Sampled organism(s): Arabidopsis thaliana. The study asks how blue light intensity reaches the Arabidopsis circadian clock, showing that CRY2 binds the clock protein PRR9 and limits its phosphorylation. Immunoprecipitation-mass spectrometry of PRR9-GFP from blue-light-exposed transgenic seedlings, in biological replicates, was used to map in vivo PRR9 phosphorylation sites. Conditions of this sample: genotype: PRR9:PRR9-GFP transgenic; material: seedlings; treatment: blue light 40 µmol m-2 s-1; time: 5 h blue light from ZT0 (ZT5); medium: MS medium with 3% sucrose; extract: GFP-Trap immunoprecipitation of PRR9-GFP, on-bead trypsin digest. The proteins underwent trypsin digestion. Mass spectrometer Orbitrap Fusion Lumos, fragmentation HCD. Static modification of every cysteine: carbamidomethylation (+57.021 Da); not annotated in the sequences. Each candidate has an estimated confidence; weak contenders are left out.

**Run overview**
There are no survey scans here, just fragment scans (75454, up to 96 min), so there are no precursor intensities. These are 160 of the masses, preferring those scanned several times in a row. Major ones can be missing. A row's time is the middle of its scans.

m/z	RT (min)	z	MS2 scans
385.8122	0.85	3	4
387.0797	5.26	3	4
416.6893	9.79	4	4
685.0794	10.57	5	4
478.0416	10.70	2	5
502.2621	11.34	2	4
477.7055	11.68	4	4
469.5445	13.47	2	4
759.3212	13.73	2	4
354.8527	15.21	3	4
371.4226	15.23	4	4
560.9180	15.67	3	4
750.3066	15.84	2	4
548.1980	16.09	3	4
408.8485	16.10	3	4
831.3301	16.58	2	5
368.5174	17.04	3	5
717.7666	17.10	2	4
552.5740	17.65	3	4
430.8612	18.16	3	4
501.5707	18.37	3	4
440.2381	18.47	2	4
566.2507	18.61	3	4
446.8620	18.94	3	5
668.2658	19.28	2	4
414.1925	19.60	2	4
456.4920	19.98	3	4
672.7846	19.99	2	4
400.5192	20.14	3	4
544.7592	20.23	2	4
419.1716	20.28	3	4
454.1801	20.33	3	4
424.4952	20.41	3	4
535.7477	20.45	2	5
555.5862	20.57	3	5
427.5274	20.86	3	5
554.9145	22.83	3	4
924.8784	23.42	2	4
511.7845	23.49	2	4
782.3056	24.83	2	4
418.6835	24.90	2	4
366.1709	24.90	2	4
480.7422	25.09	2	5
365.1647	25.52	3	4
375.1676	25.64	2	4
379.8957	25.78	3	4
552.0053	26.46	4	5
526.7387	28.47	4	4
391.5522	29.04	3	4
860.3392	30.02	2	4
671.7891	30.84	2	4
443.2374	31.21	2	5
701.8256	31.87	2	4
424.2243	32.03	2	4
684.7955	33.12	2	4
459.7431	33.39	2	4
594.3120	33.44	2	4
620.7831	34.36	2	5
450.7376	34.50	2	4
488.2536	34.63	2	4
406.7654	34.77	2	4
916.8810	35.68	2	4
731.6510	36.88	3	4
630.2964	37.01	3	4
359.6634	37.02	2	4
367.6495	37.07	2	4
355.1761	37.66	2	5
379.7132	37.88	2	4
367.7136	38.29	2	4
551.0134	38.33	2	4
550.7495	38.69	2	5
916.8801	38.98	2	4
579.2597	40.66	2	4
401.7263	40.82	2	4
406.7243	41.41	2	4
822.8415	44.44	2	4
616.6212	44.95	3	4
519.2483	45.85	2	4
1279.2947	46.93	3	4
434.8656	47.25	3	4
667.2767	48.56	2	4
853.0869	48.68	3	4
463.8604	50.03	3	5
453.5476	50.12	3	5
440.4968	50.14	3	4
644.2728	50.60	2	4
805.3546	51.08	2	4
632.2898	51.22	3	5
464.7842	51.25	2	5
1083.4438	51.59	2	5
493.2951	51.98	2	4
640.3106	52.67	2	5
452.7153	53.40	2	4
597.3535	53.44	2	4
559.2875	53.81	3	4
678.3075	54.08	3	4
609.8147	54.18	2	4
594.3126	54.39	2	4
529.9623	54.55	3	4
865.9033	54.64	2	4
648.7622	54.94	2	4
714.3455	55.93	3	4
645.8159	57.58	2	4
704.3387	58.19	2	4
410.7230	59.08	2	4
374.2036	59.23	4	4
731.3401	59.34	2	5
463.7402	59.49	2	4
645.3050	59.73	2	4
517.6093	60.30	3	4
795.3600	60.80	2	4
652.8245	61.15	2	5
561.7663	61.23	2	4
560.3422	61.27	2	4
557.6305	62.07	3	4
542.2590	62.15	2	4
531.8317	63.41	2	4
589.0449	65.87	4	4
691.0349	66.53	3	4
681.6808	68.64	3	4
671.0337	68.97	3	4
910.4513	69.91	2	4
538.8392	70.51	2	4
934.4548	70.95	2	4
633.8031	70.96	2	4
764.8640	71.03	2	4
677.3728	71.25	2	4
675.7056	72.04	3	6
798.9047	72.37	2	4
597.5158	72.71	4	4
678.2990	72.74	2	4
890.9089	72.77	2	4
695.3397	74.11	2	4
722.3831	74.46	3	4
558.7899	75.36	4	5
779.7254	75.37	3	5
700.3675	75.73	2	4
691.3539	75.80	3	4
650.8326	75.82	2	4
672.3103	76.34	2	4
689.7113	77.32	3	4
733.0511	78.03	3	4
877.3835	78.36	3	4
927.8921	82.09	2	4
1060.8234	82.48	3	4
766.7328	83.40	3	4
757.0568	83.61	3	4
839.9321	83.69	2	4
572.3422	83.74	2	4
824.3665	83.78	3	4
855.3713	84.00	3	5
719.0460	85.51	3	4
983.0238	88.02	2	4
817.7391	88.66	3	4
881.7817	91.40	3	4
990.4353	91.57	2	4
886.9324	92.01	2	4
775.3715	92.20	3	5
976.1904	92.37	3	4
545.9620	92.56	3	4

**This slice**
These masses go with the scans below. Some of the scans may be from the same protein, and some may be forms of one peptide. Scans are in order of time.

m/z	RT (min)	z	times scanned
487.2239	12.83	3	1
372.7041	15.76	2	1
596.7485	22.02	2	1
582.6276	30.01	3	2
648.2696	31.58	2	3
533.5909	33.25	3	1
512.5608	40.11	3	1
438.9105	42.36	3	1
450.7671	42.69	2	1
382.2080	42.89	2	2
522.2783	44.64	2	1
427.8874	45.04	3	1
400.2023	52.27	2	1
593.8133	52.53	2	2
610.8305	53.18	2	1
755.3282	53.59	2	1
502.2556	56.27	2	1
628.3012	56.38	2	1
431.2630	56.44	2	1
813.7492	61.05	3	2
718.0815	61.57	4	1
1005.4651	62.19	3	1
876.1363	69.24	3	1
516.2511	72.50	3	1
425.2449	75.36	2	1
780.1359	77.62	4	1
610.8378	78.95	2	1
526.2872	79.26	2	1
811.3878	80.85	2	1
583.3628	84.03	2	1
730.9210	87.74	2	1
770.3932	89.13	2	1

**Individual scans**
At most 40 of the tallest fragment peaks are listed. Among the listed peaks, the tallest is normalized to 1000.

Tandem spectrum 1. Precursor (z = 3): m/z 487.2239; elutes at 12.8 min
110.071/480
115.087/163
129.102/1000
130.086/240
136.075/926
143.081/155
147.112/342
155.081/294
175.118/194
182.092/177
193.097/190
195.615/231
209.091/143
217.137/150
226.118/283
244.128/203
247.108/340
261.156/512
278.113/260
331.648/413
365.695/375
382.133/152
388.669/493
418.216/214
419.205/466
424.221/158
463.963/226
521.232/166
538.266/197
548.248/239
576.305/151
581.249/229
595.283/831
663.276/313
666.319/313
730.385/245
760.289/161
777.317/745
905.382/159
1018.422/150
Hits:
#1 QAVHEDNAGNYNK, high
Source protein: Protein SUPPRESSOR OF K(+) TRANSPORT GROWTH DEFECT 1 (SKD1, Q9ZNT0)
Ion assignments: y1-H2O = 129.10; Imm-Y = 136.08; y5 = 595.28; b7-NH3 = 777.32; y2 = 261.16; b7-H2O++ = 388.67; Imm-H = 110.07; b4-NH3 = 419.21; b6-H2O++ = 331.65; y1 = 147.11; y6 = 666.32; b6-NH3 = 663.28; internal NY = 278.11; y1-NH3 = 130.09; b5-NH3 = 548.25; y10++ = 581.25; b4-H2O = 418.22; y2-NH3 = 244.13; y4 = 538.27; b2-H2O = 182.09; y4-NH3 = 521.23; b9-NH3 = 905.38; y3 = 424.22; internal HED = 382.13

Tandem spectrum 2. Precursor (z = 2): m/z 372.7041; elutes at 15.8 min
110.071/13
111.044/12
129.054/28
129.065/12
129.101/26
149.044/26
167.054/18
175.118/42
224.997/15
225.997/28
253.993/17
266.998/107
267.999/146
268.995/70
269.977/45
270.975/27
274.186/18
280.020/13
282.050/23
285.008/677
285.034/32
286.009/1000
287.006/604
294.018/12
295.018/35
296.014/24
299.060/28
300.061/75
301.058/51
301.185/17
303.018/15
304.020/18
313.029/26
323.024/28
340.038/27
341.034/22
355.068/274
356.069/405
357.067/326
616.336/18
Hits: no peptide assigned

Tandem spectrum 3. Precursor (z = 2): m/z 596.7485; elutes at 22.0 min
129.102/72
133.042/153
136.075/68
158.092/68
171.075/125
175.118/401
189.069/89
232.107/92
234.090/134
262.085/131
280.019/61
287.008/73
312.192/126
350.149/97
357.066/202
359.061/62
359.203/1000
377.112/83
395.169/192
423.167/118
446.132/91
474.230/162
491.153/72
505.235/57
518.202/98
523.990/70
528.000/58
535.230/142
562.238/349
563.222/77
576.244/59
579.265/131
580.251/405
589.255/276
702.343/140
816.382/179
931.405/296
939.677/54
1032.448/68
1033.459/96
Hits:
#1 CTDNLDDPSR, high
Source protein: 12S seed storage protein CRA1 (CRA1, P15455)
Ion assignments: y3 = 359.20; y1 = 175.12; y8 = 931.41; y5 = 589.26; y7 = 816.38; y4 = 474.23; a1 = 133.04; y6 = 702.34; a2 = 234.09; b2 = 262.09; b3 = 377.11; b4 = 491.15; y1-NH3 = 158.09; y9 = 1032.45

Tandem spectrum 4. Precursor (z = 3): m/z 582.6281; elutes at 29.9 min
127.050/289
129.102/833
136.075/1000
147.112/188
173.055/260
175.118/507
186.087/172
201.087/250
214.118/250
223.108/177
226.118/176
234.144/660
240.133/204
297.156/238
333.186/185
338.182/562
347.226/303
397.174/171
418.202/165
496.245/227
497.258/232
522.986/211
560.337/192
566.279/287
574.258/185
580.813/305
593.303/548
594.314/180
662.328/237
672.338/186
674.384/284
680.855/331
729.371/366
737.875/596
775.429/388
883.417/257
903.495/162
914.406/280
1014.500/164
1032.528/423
Hits:
#1 GDVNAEKEQTNNVLSK, high
Source protein: Ribosome biogenesis regulatory protein homolog (At2g37990, Q9SH88)
Ion assignments: y1-H2O = 129.10; y2 = 234.14; y13++ = 737.88; y9 = 1032.53; y7 = 775.43; y13-NH3++ = 729.37; y12++ = 680.86; y10++ = 580.81; y3 = 347.23; y6 = 674.38; b2 = 173.06; y5 = 560.34; y1 = 147.11; y12-NH3++ = 672.34; y8 = 903.50

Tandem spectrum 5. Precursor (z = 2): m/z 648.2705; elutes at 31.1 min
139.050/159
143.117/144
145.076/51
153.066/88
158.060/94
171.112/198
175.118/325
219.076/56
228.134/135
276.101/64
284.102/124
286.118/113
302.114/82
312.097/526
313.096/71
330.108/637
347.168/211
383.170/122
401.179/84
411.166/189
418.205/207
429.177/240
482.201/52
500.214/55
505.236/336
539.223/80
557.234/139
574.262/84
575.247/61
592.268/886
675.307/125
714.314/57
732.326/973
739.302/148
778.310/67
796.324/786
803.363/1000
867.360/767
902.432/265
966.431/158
Hits: no confident match

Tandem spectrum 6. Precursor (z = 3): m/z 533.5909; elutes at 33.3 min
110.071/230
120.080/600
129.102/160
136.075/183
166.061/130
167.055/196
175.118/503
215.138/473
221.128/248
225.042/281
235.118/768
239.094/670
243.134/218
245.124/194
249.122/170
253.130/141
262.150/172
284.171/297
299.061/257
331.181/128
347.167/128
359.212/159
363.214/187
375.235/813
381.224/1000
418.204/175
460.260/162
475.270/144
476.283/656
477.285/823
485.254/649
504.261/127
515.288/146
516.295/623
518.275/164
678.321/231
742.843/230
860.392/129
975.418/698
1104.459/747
Hits:
#1 IEFRPNTEDDPHK via the M+1 peak, medium
Source protein: UDP-glucuronic acid decarboxylase 2 (UXS2, Q9LZI2) (or a close relative), if the peptide is right
Ion assignments: y3 = 381.22; Imm-F = 120.08; a2 = 215.14; y2 = 284.17; y11++ = 678.32; y12++ = 742.84; Imm-H = 110.07; b2 = 243.13; y3-H2O = 363.21; y1-H2O = 129.10

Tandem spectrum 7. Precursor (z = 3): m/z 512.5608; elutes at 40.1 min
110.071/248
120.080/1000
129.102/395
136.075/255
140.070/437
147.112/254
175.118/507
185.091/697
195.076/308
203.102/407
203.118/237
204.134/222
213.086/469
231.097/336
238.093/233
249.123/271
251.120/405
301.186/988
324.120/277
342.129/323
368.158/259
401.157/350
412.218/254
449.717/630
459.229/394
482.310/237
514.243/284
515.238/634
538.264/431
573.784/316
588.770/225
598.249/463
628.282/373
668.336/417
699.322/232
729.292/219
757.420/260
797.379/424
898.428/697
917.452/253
Hits:
#1 ETEFMTETHEPGK, high
Source protein: Oleosin 20.3 kDa (OL2, Q42431)
Ion assignments: Imm-F = 120.08; y3 = 301.19; y8 = 898.43; y9++ = 515.24; y8++ = 449.72; b2-H2O = 213.09; y7 = 797.38; y6 = 668.34; a2 = 203.10; y1-H2O = 129.10; b2 = 231.10; b3-H2O = 342.13; internal ETH = 368.16; y4-H2O = 412.22; y1 = 147.11; Imm-H = 110.07; y10++ = 588.77; y2 = 204.13

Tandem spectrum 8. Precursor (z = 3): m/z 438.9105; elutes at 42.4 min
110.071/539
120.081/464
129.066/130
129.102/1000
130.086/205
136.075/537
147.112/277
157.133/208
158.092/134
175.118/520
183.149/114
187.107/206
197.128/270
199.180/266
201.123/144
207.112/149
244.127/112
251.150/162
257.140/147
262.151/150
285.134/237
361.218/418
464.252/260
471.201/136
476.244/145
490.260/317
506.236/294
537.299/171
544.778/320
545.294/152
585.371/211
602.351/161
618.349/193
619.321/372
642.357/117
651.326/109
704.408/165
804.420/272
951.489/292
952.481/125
Hits:
#1 LLHFADKEVSR, high
Source protein: Mediator of RNA polymerase II transcription subunit 13 (MED13, F4I096)
Ion assignments: Imm-H = 110.07; y1 = 175.12; Imm-F = 120.08; y3 = 361.22; y9++ = 544.78; y4 = 490.26; y8 = 951.49; y7 = 804.42; a2 = 199.18; y5 = 618.35; y2 = 262.15; y8++ = 476.24; y1-NH3 = 158.09

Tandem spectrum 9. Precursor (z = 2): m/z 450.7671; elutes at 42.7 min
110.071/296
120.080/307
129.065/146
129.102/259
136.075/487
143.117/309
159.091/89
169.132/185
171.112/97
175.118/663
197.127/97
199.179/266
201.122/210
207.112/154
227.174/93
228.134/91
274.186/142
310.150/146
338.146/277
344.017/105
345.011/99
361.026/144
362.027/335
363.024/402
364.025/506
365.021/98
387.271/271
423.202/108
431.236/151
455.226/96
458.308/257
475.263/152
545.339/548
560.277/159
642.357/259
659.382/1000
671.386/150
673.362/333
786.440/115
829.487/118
Hits:
#1 AGLNSAIVR, high
Source protein: Protein SUPPRESSOR OF K(+) TRANSPORT GROWTH DEFECT 1 (SKD1, Q9ZNT0)
Ion assignments: y6 = 659.38; y1 = 175.12; y5 = 545.34; y3 = 387.27; y6-NH3 = 642.36; y4 = 458.31; b2 = 129.07; y2 = 274.19; y8 = 829.49

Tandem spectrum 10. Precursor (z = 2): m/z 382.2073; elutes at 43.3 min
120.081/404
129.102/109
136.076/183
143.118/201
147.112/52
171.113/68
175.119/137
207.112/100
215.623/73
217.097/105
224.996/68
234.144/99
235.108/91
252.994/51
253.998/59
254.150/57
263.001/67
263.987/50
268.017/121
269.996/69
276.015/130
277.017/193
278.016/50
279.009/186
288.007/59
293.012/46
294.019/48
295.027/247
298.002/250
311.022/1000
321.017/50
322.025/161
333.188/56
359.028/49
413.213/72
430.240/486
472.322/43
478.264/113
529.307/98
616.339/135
Hits:
#1 FSVPTGR, high
Source protein: Peroxidase 44 (PER44, Q93V93)
Ion assignments: y4 = 430.24; Imm-F = 120.08; y1 = 175.12; y6 = 616.34; b2-H2O = 217.10; a2 = 207.11; y5 = 529.31; b2 = 235.11; y4++ = 215.62; b4-H2O = 413.21; y3 = 333.19

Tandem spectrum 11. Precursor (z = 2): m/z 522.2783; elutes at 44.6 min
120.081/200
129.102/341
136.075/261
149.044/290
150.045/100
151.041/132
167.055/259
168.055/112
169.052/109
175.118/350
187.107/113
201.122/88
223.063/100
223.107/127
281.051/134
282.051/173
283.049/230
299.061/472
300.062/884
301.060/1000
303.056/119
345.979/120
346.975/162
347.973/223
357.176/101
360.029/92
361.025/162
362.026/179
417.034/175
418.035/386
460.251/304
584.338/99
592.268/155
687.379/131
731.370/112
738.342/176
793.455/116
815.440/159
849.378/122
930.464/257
Hits:
#1 IDQNLGLDR, high
Source protein: Peroxidase 44 (PER44, Q93V93)
Ion assignments: y1 = 175.12; y4 = 460.25; y8 = 930.46; y7 = 815.44; y6 = 687.38; b3 = 357.18; a2 = 201.12

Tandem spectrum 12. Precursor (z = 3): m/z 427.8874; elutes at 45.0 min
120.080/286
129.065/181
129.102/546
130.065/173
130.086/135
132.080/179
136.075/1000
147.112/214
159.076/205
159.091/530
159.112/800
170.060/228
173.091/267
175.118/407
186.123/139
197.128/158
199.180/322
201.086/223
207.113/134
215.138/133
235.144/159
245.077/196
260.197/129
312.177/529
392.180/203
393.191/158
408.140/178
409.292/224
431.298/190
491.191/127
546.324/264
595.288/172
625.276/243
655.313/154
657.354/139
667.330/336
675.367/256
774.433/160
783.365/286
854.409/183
Hits:
#1 WSAYVEDGKVK, high
Source protein: Peroxiredoxin-2F, mitochondrial (PRXIIF, Q9M7T0)
Ion assignments: Imm-Y = 136.08; y1-H2O = 129.10; Imm-W = 159.09; y5 = 546.32; y6 = 675.37; y1 = 147.11; internal YVE = 392.18; y4 = 431.30; y7 = 774.43; y6-H2O = 657.35; y1-NH3 = 130.09

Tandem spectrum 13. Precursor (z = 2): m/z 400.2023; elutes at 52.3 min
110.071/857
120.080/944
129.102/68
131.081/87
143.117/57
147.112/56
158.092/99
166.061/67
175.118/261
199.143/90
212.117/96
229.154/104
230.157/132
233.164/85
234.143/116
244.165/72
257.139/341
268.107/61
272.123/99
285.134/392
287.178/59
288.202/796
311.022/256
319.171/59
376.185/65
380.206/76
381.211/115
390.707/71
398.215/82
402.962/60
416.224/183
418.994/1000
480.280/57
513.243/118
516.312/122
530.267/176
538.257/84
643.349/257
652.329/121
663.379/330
Hits:
#1 FGDVFSK, high
Source protein: Mediator of RNA polymerase II transcription subunit 13 (MED13, F4I096)
Ion assignments: Imm-F = 120.08; y6 = 652.33; y2 = 234.14; y3 = 381.21; y1-H2O = 129.10; y4 = 480.28; y1 = 147.11

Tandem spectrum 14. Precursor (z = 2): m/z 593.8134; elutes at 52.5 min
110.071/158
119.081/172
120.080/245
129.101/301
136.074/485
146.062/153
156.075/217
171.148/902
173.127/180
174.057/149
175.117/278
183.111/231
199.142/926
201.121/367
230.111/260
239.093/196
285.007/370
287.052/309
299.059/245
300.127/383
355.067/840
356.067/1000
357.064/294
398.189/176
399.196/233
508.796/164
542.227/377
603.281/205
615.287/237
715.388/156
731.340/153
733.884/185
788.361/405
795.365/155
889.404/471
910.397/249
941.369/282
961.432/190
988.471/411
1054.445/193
Hits:
#1 VVVTGGAGFVGSH, high
Source protein: UDP-glucuronic acid decarboxylase 2 (UXS2, Q9LZI2) (or a close relative)
Ion assignments: b2 = 199.14; a2 = 171.15; y10 = 889.40; y11 = 988.47; y9 = 788.36; y3 = 300.13; Imm-F = 120.08; y4 = 399.20; y1 = 156.08; y6 = 603.28; Imm-H = 110.07; y8 = 731.34

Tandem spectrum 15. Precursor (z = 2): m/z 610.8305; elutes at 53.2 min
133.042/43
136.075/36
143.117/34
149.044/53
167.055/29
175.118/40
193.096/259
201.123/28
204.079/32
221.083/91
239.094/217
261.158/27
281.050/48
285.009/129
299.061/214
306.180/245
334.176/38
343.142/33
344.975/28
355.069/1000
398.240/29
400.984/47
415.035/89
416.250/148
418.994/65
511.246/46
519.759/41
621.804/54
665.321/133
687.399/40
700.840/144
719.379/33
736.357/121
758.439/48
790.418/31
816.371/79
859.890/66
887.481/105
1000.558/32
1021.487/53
Hits:
#1 LGYEAARWVR, medium
Source protein: hypothetical protein (AT9943_LOCUS745, A0A7G2DPG3), if the peptide is right
Ion assignments: a3 = 306.18; y7 = 887.48; y6 = 758.44; y5 = 687.40; y1 = 175.12; b3 = 334.18; Imm-Y = 136.08; a2 = 143.12

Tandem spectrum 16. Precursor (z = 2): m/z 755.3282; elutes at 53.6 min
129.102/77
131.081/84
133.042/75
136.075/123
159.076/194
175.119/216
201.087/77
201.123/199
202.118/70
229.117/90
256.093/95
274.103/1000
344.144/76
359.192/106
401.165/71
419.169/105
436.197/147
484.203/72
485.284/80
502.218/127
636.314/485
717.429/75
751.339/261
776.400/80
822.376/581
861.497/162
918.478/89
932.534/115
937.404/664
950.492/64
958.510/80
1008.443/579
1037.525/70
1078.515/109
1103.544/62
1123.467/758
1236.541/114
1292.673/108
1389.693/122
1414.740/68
Hits:
#1 TGDLDADADSLTCR, high
Source protein: Mediator of RNA polymerase II transcription subunit 13 (MED13, F4I096)
Ion assignments: b3 = 274.10; y10 = 1123.47; y8 = 937.40; y7 = 822.38; y9 = 1008.44; y5 = 636.31; y6 = 751.34; y1 = 175.12; internal SL = 201.12; b2 = 159.08; y3 = 436.20; b5 = 502.22; y11 = 1236.54; y3-NH3 = 419.17; b3-H2O = 256.09; internal DL = 229.12; a2 = 131.08; internal DLD = 344.14; Imm-C(cam) = 133.04; b5-H2O = 484.20; internal GDLD = 401.17

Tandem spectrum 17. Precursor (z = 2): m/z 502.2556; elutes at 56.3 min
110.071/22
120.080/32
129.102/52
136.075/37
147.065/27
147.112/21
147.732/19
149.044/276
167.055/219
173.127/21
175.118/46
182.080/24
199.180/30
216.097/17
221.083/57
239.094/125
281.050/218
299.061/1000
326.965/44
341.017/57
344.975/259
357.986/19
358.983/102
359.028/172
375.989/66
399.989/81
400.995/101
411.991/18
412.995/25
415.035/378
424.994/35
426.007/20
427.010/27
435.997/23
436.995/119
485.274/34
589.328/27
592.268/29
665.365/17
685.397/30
Hits:
#1 DGEIDVSLR, low
Source protein: Mediator of RNA polymerase II transcription subunit 13 (MED13, F4I096), if the peptide is right
Ion assignments: y1 = 175.12; y6-NH3 = 685.40; y5 = 589.33

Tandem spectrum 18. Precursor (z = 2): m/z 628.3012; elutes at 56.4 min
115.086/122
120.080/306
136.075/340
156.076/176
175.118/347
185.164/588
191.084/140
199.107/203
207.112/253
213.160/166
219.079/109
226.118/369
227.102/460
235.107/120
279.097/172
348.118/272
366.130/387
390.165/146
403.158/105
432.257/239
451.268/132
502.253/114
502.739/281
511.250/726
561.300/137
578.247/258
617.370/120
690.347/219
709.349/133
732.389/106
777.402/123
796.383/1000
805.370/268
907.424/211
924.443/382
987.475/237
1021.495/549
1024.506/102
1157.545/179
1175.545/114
Hits:
#1 FSPQSEEYLR, high
Source protein: Mediator of RNA polymerase II transcription subunit 13 (MED13, F4I096)
Ion assignments: y6 = 796.38; y8++ = 511.25; y8 = 1021.50; y7 = 924.44; internal PQ = 226.12; y1 = 175.12; Imm-Y = 136.08; Imm-F = 120.08; y8-NH3++ = 502.74; a2 = 207.11; y7-NH3 = 907.42; y5 = 709.35; y3 = 451.27; b2 = 235.11

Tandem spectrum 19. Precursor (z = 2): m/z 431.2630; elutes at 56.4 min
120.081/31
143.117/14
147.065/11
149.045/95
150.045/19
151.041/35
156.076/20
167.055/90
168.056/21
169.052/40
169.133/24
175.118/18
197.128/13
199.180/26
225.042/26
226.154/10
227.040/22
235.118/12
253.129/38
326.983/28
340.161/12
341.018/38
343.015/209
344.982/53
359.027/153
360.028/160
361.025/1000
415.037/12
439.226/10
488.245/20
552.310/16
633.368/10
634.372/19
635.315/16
Hits:
#1 LPVIVSPH, fairly high
Source protein: a variant or close relative of Mediator of RNA polymerase II transcription subunit 13 (MED13, F4I096)
Ion assignments: y2 = 253.13; y1 = 156.08; y5 = 552.31; y2-H2O = 235.12; y3 = 340.16; y6-H2O = 633.37; y4 = 439.23

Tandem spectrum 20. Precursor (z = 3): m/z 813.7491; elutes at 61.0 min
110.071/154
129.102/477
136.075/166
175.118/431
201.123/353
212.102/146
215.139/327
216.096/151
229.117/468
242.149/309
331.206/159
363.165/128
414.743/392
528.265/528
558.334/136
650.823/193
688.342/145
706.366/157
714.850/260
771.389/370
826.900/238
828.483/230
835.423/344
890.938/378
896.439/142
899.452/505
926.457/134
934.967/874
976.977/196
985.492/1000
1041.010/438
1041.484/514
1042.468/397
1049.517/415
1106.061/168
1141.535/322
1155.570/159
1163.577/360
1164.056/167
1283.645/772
Hits:
#1 IDLQTAQQLQNQDDNRGNIVR, high
Source protein: 12S seed storage protein CRA1 (CRA1, P15455)
Ion assignments: y17++ = 985.49; y16++ = 934.97; y15++ = 899.45; b2 = 229.12; y18-NH3++ = 1041.01; y1 = 175.12; y18++ = 1049.52; y7++ = 414.74; y15-NH3++ = 890.94; y13++ = 771.39; y20++ = 1163.58; a2 = 201.12; y14++ = 835.42; internal LQ = 242.15; y12++ = 714.85; y14-NH3++ = 826.90; y7 = 828.48; y17-NH3++ = 976.98; y11++ = 650.82; y19++ = 1106.06; y5 = 558.33; y16-NH3++ = 926.46

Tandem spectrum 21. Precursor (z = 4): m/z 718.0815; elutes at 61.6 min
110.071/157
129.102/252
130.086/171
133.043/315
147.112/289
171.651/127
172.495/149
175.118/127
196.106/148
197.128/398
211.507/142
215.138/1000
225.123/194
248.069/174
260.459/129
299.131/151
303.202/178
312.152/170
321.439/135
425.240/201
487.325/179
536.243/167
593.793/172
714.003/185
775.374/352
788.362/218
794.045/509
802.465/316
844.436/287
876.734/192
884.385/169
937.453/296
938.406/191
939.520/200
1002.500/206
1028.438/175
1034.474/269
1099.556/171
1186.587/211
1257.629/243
Hits:
#1 ELSCGPSAGHAGCGGTLASCHSLDIAGVK, fairly high
Source protein: Mediator of RNA polymerase II transcription subunit 13 (MED13, F4I096)
Ion assignments: a2 = 215.14; y25+++ = 794.05; y8 = 802.47; Imm-C(cam) = 133.04; y19++ = 937.45; y1 = 147.11; y21++ = 1034.47; y1-H2O = 129.10; y12 = 1257.63; y11 = 1186.59; y9 = 939.52; b2-H2O = 225.12; y5 = 487.33; y3 = 303.20; internal SC = 248.07; y11++ = 593.79; y10 = 1099.56; y1-NH3 = 130.09; b3-H2O = 312.15; Imm-H = 110.07

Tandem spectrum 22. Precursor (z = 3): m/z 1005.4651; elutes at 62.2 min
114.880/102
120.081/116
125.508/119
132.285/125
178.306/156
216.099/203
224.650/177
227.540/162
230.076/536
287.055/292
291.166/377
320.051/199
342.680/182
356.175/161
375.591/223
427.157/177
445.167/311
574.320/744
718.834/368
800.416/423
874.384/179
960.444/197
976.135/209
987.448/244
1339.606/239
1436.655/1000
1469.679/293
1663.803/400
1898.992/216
Hits:
#1 NDNTSQANSTFAVNLPHNQCPEPSVGSK via the M+1 peak, fairly high
Source protein: Mediator of RNA polymerase II transcription subunit 13 (MED13, F4I096)
Ion assignments: y13 = 1436.66; y6 = 574.32; b2 = 230.08; y8 = 800.42; y3 = 291.17; y13++ = 718.83; b4 = 445.17; y12 = 1339.61; internal NT = 216.10; y9 = 960.44; b4-H2O = 427.16; Imm-F = 120.08

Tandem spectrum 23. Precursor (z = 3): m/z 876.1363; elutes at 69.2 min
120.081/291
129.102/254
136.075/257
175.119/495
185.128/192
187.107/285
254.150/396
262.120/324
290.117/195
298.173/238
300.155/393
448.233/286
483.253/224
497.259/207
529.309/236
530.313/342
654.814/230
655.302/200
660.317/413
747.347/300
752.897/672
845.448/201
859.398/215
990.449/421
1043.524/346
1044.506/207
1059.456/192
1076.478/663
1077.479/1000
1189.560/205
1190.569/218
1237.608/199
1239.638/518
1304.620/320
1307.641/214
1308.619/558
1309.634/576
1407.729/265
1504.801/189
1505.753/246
Hits:
#1 ATVAPSIPVTGQPPAPVSSANGPIQNR, low
#2 ATVAPSLPVTGQPPAPVSSANGPIQNR, low
I/L variants: identical fragment masses.
Source protein: Mediator of RNA polymerase II transcription subunit 25 (MED25, Q7XYY2)
Ion assignments (top candidate): y15++ = 752.90; y12 = 1239.64; y1 = 175.12; b3-H2O = 254.15; y10 = 1043.52; y4 = 530.31; y14 = 1407.73; internal PVTGQ = 483.25; y17++ = 845.45; y15 = 1504.80

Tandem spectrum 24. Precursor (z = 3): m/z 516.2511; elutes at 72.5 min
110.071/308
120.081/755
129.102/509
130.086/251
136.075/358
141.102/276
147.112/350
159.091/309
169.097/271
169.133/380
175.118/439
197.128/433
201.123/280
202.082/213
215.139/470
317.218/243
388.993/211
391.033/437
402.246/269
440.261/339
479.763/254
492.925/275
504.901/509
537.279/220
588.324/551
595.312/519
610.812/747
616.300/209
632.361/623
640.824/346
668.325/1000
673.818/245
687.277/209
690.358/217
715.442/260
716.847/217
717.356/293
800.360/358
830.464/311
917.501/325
Hits:
#1 NPDFDRVDWINR, high
Source protein: Synaptotagmin-1 (SYT1, Q9SKR2)
Ion assignments: y10++ = 668.33; Imm-F = 120.08; y9++ = 610.81; y4 = 588.32; y1 = 175.12; Imm-W = 159.09; y3 = 402.25; y7++ = 479.76; y8++ = 537.28; y11++ = 716.85

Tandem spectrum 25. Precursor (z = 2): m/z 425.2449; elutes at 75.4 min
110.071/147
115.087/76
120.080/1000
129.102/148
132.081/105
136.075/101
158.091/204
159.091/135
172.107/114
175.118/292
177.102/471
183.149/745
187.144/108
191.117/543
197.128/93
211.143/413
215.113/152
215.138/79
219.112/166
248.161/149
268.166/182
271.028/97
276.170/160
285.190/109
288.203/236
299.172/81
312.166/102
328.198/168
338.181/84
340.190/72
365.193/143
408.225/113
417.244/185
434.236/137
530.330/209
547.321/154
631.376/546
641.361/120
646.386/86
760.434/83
Hits:
#1 AFTLELR, high
Source protein: Synaptotagmin-1 (SYT1, Q9SKR2)
Ion assignments: Imm-F = 120.08; y5 = 631.38; a2 = 191.12; y1 = 175.12; y2 = 288.20; y4 = 530.33; y1-NH3 = 158.09; y3 = 417.24; b2 = 219.11; internal TL-CO = 187.14; internal TL-H2O = 197.13; y6-H2O = 760.43; internal TL = 215.14

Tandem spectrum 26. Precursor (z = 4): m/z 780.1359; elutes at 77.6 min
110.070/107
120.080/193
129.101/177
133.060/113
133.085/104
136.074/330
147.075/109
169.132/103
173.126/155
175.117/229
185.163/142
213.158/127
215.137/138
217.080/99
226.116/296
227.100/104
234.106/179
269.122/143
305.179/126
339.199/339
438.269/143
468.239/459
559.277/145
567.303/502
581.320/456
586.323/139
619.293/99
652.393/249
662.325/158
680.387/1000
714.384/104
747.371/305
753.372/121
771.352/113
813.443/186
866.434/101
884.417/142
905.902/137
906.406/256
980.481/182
Hits: no peptide assigned

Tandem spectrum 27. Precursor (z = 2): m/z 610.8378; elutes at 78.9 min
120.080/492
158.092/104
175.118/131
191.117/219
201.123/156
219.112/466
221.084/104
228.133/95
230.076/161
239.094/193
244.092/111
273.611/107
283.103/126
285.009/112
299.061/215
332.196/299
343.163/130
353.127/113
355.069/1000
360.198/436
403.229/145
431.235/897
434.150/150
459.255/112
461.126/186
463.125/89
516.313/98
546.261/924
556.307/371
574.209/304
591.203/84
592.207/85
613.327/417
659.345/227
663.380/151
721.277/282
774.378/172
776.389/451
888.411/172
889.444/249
Hits:
#1 AFLLYGPPGTGK, high
Source protein: Protein SUPPRESSOR OF K(+) TRANSPORT GROWTH DEFECT 1 (SKD1, Q9ZNT0)
Ion assignments: Imm-F = 120.08; b2 = 219.11; y8 = 776.39; y7 = 613.33; y6 = 556.31; b3 = 332.20; a2 = 191.12; y5 = 459.26

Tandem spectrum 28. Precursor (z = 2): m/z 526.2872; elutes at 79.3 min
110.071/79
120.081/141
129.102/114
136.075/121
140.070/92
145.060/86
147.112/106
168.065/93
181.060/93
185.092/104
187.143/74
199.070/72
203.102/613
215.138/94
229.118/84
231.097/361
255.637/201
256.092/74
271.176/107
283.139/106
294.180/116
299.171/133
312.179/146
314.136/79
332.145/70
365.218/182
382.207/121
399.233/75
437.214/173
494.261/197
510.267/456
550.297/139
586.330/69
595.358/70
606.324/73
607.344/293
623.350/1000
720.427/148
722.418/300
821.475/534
Hits:
#1 TETLIEAFK, high
Source protein: UBP1-associated protein 2A (UBA2A, Q9LES2)
Ion assignments: a2 = 203.10; y7 = 821.48; b2 = 231.10; y5 = 607.34; y4 = 494.26; y3 = 365.22; y6 = 720.43; Imm-F = 120.08; y2 = 294.18; y1-H2O = 129.10; y1 = 147.11; b3-H2O = 314.14; b3 = 332.15

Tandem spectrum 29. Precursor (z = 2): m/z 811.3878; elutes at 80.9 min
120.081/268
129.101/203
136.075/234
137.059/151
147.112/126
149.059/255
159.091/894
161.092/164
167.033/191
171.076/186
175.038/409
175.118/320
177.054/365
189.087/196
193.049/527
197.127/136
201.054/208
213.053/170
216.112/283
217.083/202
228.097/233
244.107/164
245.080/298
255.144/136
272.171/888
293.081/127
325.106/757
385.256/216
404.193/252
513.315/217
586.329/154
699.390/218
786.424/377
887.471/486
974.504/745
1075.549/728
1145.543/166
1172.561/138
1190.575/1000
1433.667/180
Hits:
#1 TSGWDTSTSWQIPR, high
Source protein: Mediator of RNA polymerase II transcription subunit 13 (MED13, F4I096)
Ion assignments: y10 = 1190.58; Imm-W = 159.09; y2 = 272.17; y8 = 974.50; y9 = 1075.55; y7 = 887.47; y6 = 786.42; y1 = 175.12; internal GW-CO = 216.11; b3-H2O = 228.10; y5 = 699.39; y4 = 513.32; y3 = 385.26; internal DT = 217.08; b2 = 189.09; b2-H2O = 171.08; y12 = 1433.67; internal GW = 244.11; a2 = 161.09; y10-H2O = 1172.56; y2-NH3 = 255.14

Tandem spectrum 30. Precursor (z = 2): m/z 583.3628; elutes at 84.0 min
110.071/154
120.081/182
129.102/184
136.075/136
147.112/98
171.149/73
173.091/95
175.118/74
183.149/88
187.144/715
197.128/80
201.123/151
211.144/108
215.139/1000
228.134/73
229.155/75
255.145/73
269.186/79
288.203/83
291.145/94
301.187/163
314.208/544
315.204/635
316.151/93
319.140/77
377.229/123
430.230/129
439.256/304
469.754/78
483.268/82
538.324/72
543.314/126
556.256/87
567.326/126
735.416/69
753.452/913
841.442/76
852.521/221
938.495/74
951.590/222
Hits:
#1 TLVVPILDPAK, high
Source protein: Synaptotagmin-1 (SYT1, Q9SKR2)
Ion assignments: b2 = 215.14; y7 = 753.45; a2 = 187.14; y3 = 315.20; b3 = 314.21; internal PILD = 439.26; y9 = 951.59; y8 = 852.52; y1-H2O = 129.10; y2-NH3 = 201.12; y4 = 430.23; y5 = 543.31; y7++ = 377.23; internal PI = 211.14; y1 = 147.11; internal PI-CO = 183.15; b2-H2O = 197.13

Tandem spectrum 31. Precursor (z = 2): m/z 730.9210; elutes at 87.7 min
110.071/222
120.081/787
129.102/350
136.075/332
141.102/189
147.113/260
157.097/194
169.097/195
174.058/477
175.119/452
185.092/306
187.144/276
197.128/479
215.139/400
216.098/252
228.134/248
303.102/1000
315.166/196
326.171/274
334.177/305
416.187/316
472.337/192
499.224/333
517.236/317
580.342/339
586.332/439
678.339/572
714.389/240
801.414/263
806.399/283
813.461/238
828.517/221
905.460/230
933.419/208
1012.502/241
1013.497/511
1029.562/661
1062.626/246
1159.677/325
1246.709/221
Hits:
#1 ITSPSFNELVILK, fairly high
Source protein: Mediator of RNA polymerase II transcription subunit 13 (MED13, F4I096)
Ion assignments: Imm-F = 120.08; b2-H2O = 197.13; b2 = 215.14; y1-H2O = 129.10; y10++ = 580.34; y10 = 1159.68; a2 = 187.14; y1 = 147.11; y9 = 1062.63; y7 = 828.52; y11 = 1246.71

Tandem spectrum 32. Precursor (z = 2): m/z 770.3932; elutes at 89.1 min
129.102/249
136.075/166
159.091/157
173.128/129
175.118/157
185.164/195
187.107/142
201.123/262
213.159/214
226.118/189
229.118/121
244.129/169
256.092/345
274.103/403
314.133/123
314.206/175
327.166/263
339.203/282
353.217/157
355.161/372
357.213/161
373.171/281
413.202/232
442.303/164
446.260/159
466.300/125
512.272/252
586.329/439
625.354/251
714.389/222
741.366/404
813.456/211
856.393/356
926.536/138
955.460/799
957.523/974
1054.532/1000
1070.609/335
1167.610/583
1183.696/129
Hits:
#1 GDTVIVVDNFFTGR, high
Source protein: UDP-glucuronic acid decarboxylase 2 (UXS2, Q9LZI2)
Ion assignments: y9 = 1054.53; y8 = 955.46; y10 = 1167.61; y6 = 741.37; b3 = 274.10; b4-H2O = 355.16; y7 = 856.39; b3-H2O = 256.09; b4 = 373.17; internal TV = 201.12; internal VI = 213.16; internal VI-CO = 185.16; internal TVI = 314.21; y1 = 175.12; internal TV-CO = 173.13

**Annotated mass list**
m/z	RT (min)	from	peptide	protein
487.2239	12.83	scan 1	QAVHEDNAGNYNK	SKD1
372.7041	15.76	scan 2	unknown	-
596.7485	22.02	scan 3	CTDNLDDPSR	CRA1
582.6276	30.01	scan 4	GDVNAEKEQTNNVLSK	At2g37990
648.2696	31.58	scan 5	unknown	-
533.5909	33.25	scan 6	IEFRPNTEDDPHK via the M+1 peak (uncertain)	UXS2 (or a close relative), if the peptide is right
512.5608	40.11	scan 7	ETEFMTETHEPGK	OL2
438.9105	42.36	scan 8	LLHFADKEVSR	MED13
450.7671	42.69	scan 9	AGLNSAIVR	SKD1
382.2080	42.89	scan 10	FSVPTGR	PER44
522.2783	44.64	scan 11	IDQNLGLDR	PER44
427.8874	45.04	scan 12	WSAYVEDGKVK	PRXIIF
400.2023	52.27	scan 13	FGDVFSK	MED13
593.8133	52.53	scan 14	VVVTGGAGFVGSH	UXS2 (or a close relative)
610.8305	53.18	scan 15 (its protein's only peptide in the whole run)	LGYEAARWVR (uncertain)	hypothetical protein (A0A7G2DPG3), if the peptide is right (rests on one peptide)
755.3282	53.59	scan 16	TGDLDADADSLTCR	MED13
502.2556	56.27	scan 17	DGEIDVSLR (only a guess)	MED13, if the peptide is right
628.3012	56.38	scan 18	FSPQSEEYLR	MED13
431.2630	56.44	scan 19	LPVIVSPH	a variant or close relative of MED13
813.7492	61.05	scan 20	IDLQTAQQLQNQDDNRGNIVR	CRA1
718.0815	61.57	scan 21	ELSCGPSAGHAGCGGTLASCHSLDIAGVK	MED13
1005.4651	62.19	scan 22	NDNTSQANSTFAVNLPHNQCPEPSVGSK via the M+1 peak	MED13
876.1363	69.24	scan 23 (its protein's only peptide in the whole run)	ATVAPSIPVTGQPPAPVSSANGPIQNR (I or L uncertain)	MED25 (rests on one peptide)
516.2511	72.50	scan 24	NPDFDRVDWINR	SYT1
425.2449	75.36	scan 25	AFTLELR	SYT1
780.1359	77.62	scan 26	unknown	-
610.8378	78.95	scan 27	AFLLYGPPGTGK	SKD1
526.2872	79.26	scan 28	TETLIEAFK	UBA2A
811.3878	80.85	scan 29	TSGWDTSTSWQIPR	MED13
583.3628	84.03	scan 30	TLVVPILDPAK	SYT1
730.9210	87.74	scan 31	ITSPSFNELVILK	MED13
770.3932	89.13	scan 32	GDTVIVVDNFFTGR	UXS2

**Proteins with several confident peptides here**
- Scans 1, 9 and 27: 3 peptides of Protein SUPPRESSOR OF K(+) TRANSPORT GROWTH DEFECT 1 (SKD1, Q9ZNT0). These scans cover residues 15-27, 116-124 and 167-178 of its 435 residues.
- Scans 3 and 20: 2 peptides of 12S seed storage protein CRA1 (CRA1, P15455). These scans cover residues 230-250 and 293-302 of its 472 residues.
- Scans 8, 13, 16, 18, 19, 21, 22, 29 and 31: 9 peptides of Mediator of RNA polymerase II transcription subunit 13 (MED13, F4I096) or of its close relatives. Scan 17 may belong here too.
- Scans 10 and 11: 2 peptides of Peroxidase 44 (PER44, Q93V93). These scans cover residues 136-142 and 253-261 of its 310 residues.
- Scans 14 and 32: 2 peptides of UDP-glucuronic acid decarboxylase 2 (UXS2, Q9LZI2). These scans cover residues 121-133 and 142-155 of its 445 residues. 1 of the peptides could also come from a close relative. Scan 6 may belong here too.
- Scans 24, 25 and 30: 3 peptides of Synaptotagmin-1 (SYT1, Q9SKR2). These scans cover residues 65-76, 243-253 and 359-365 of its 541 residues.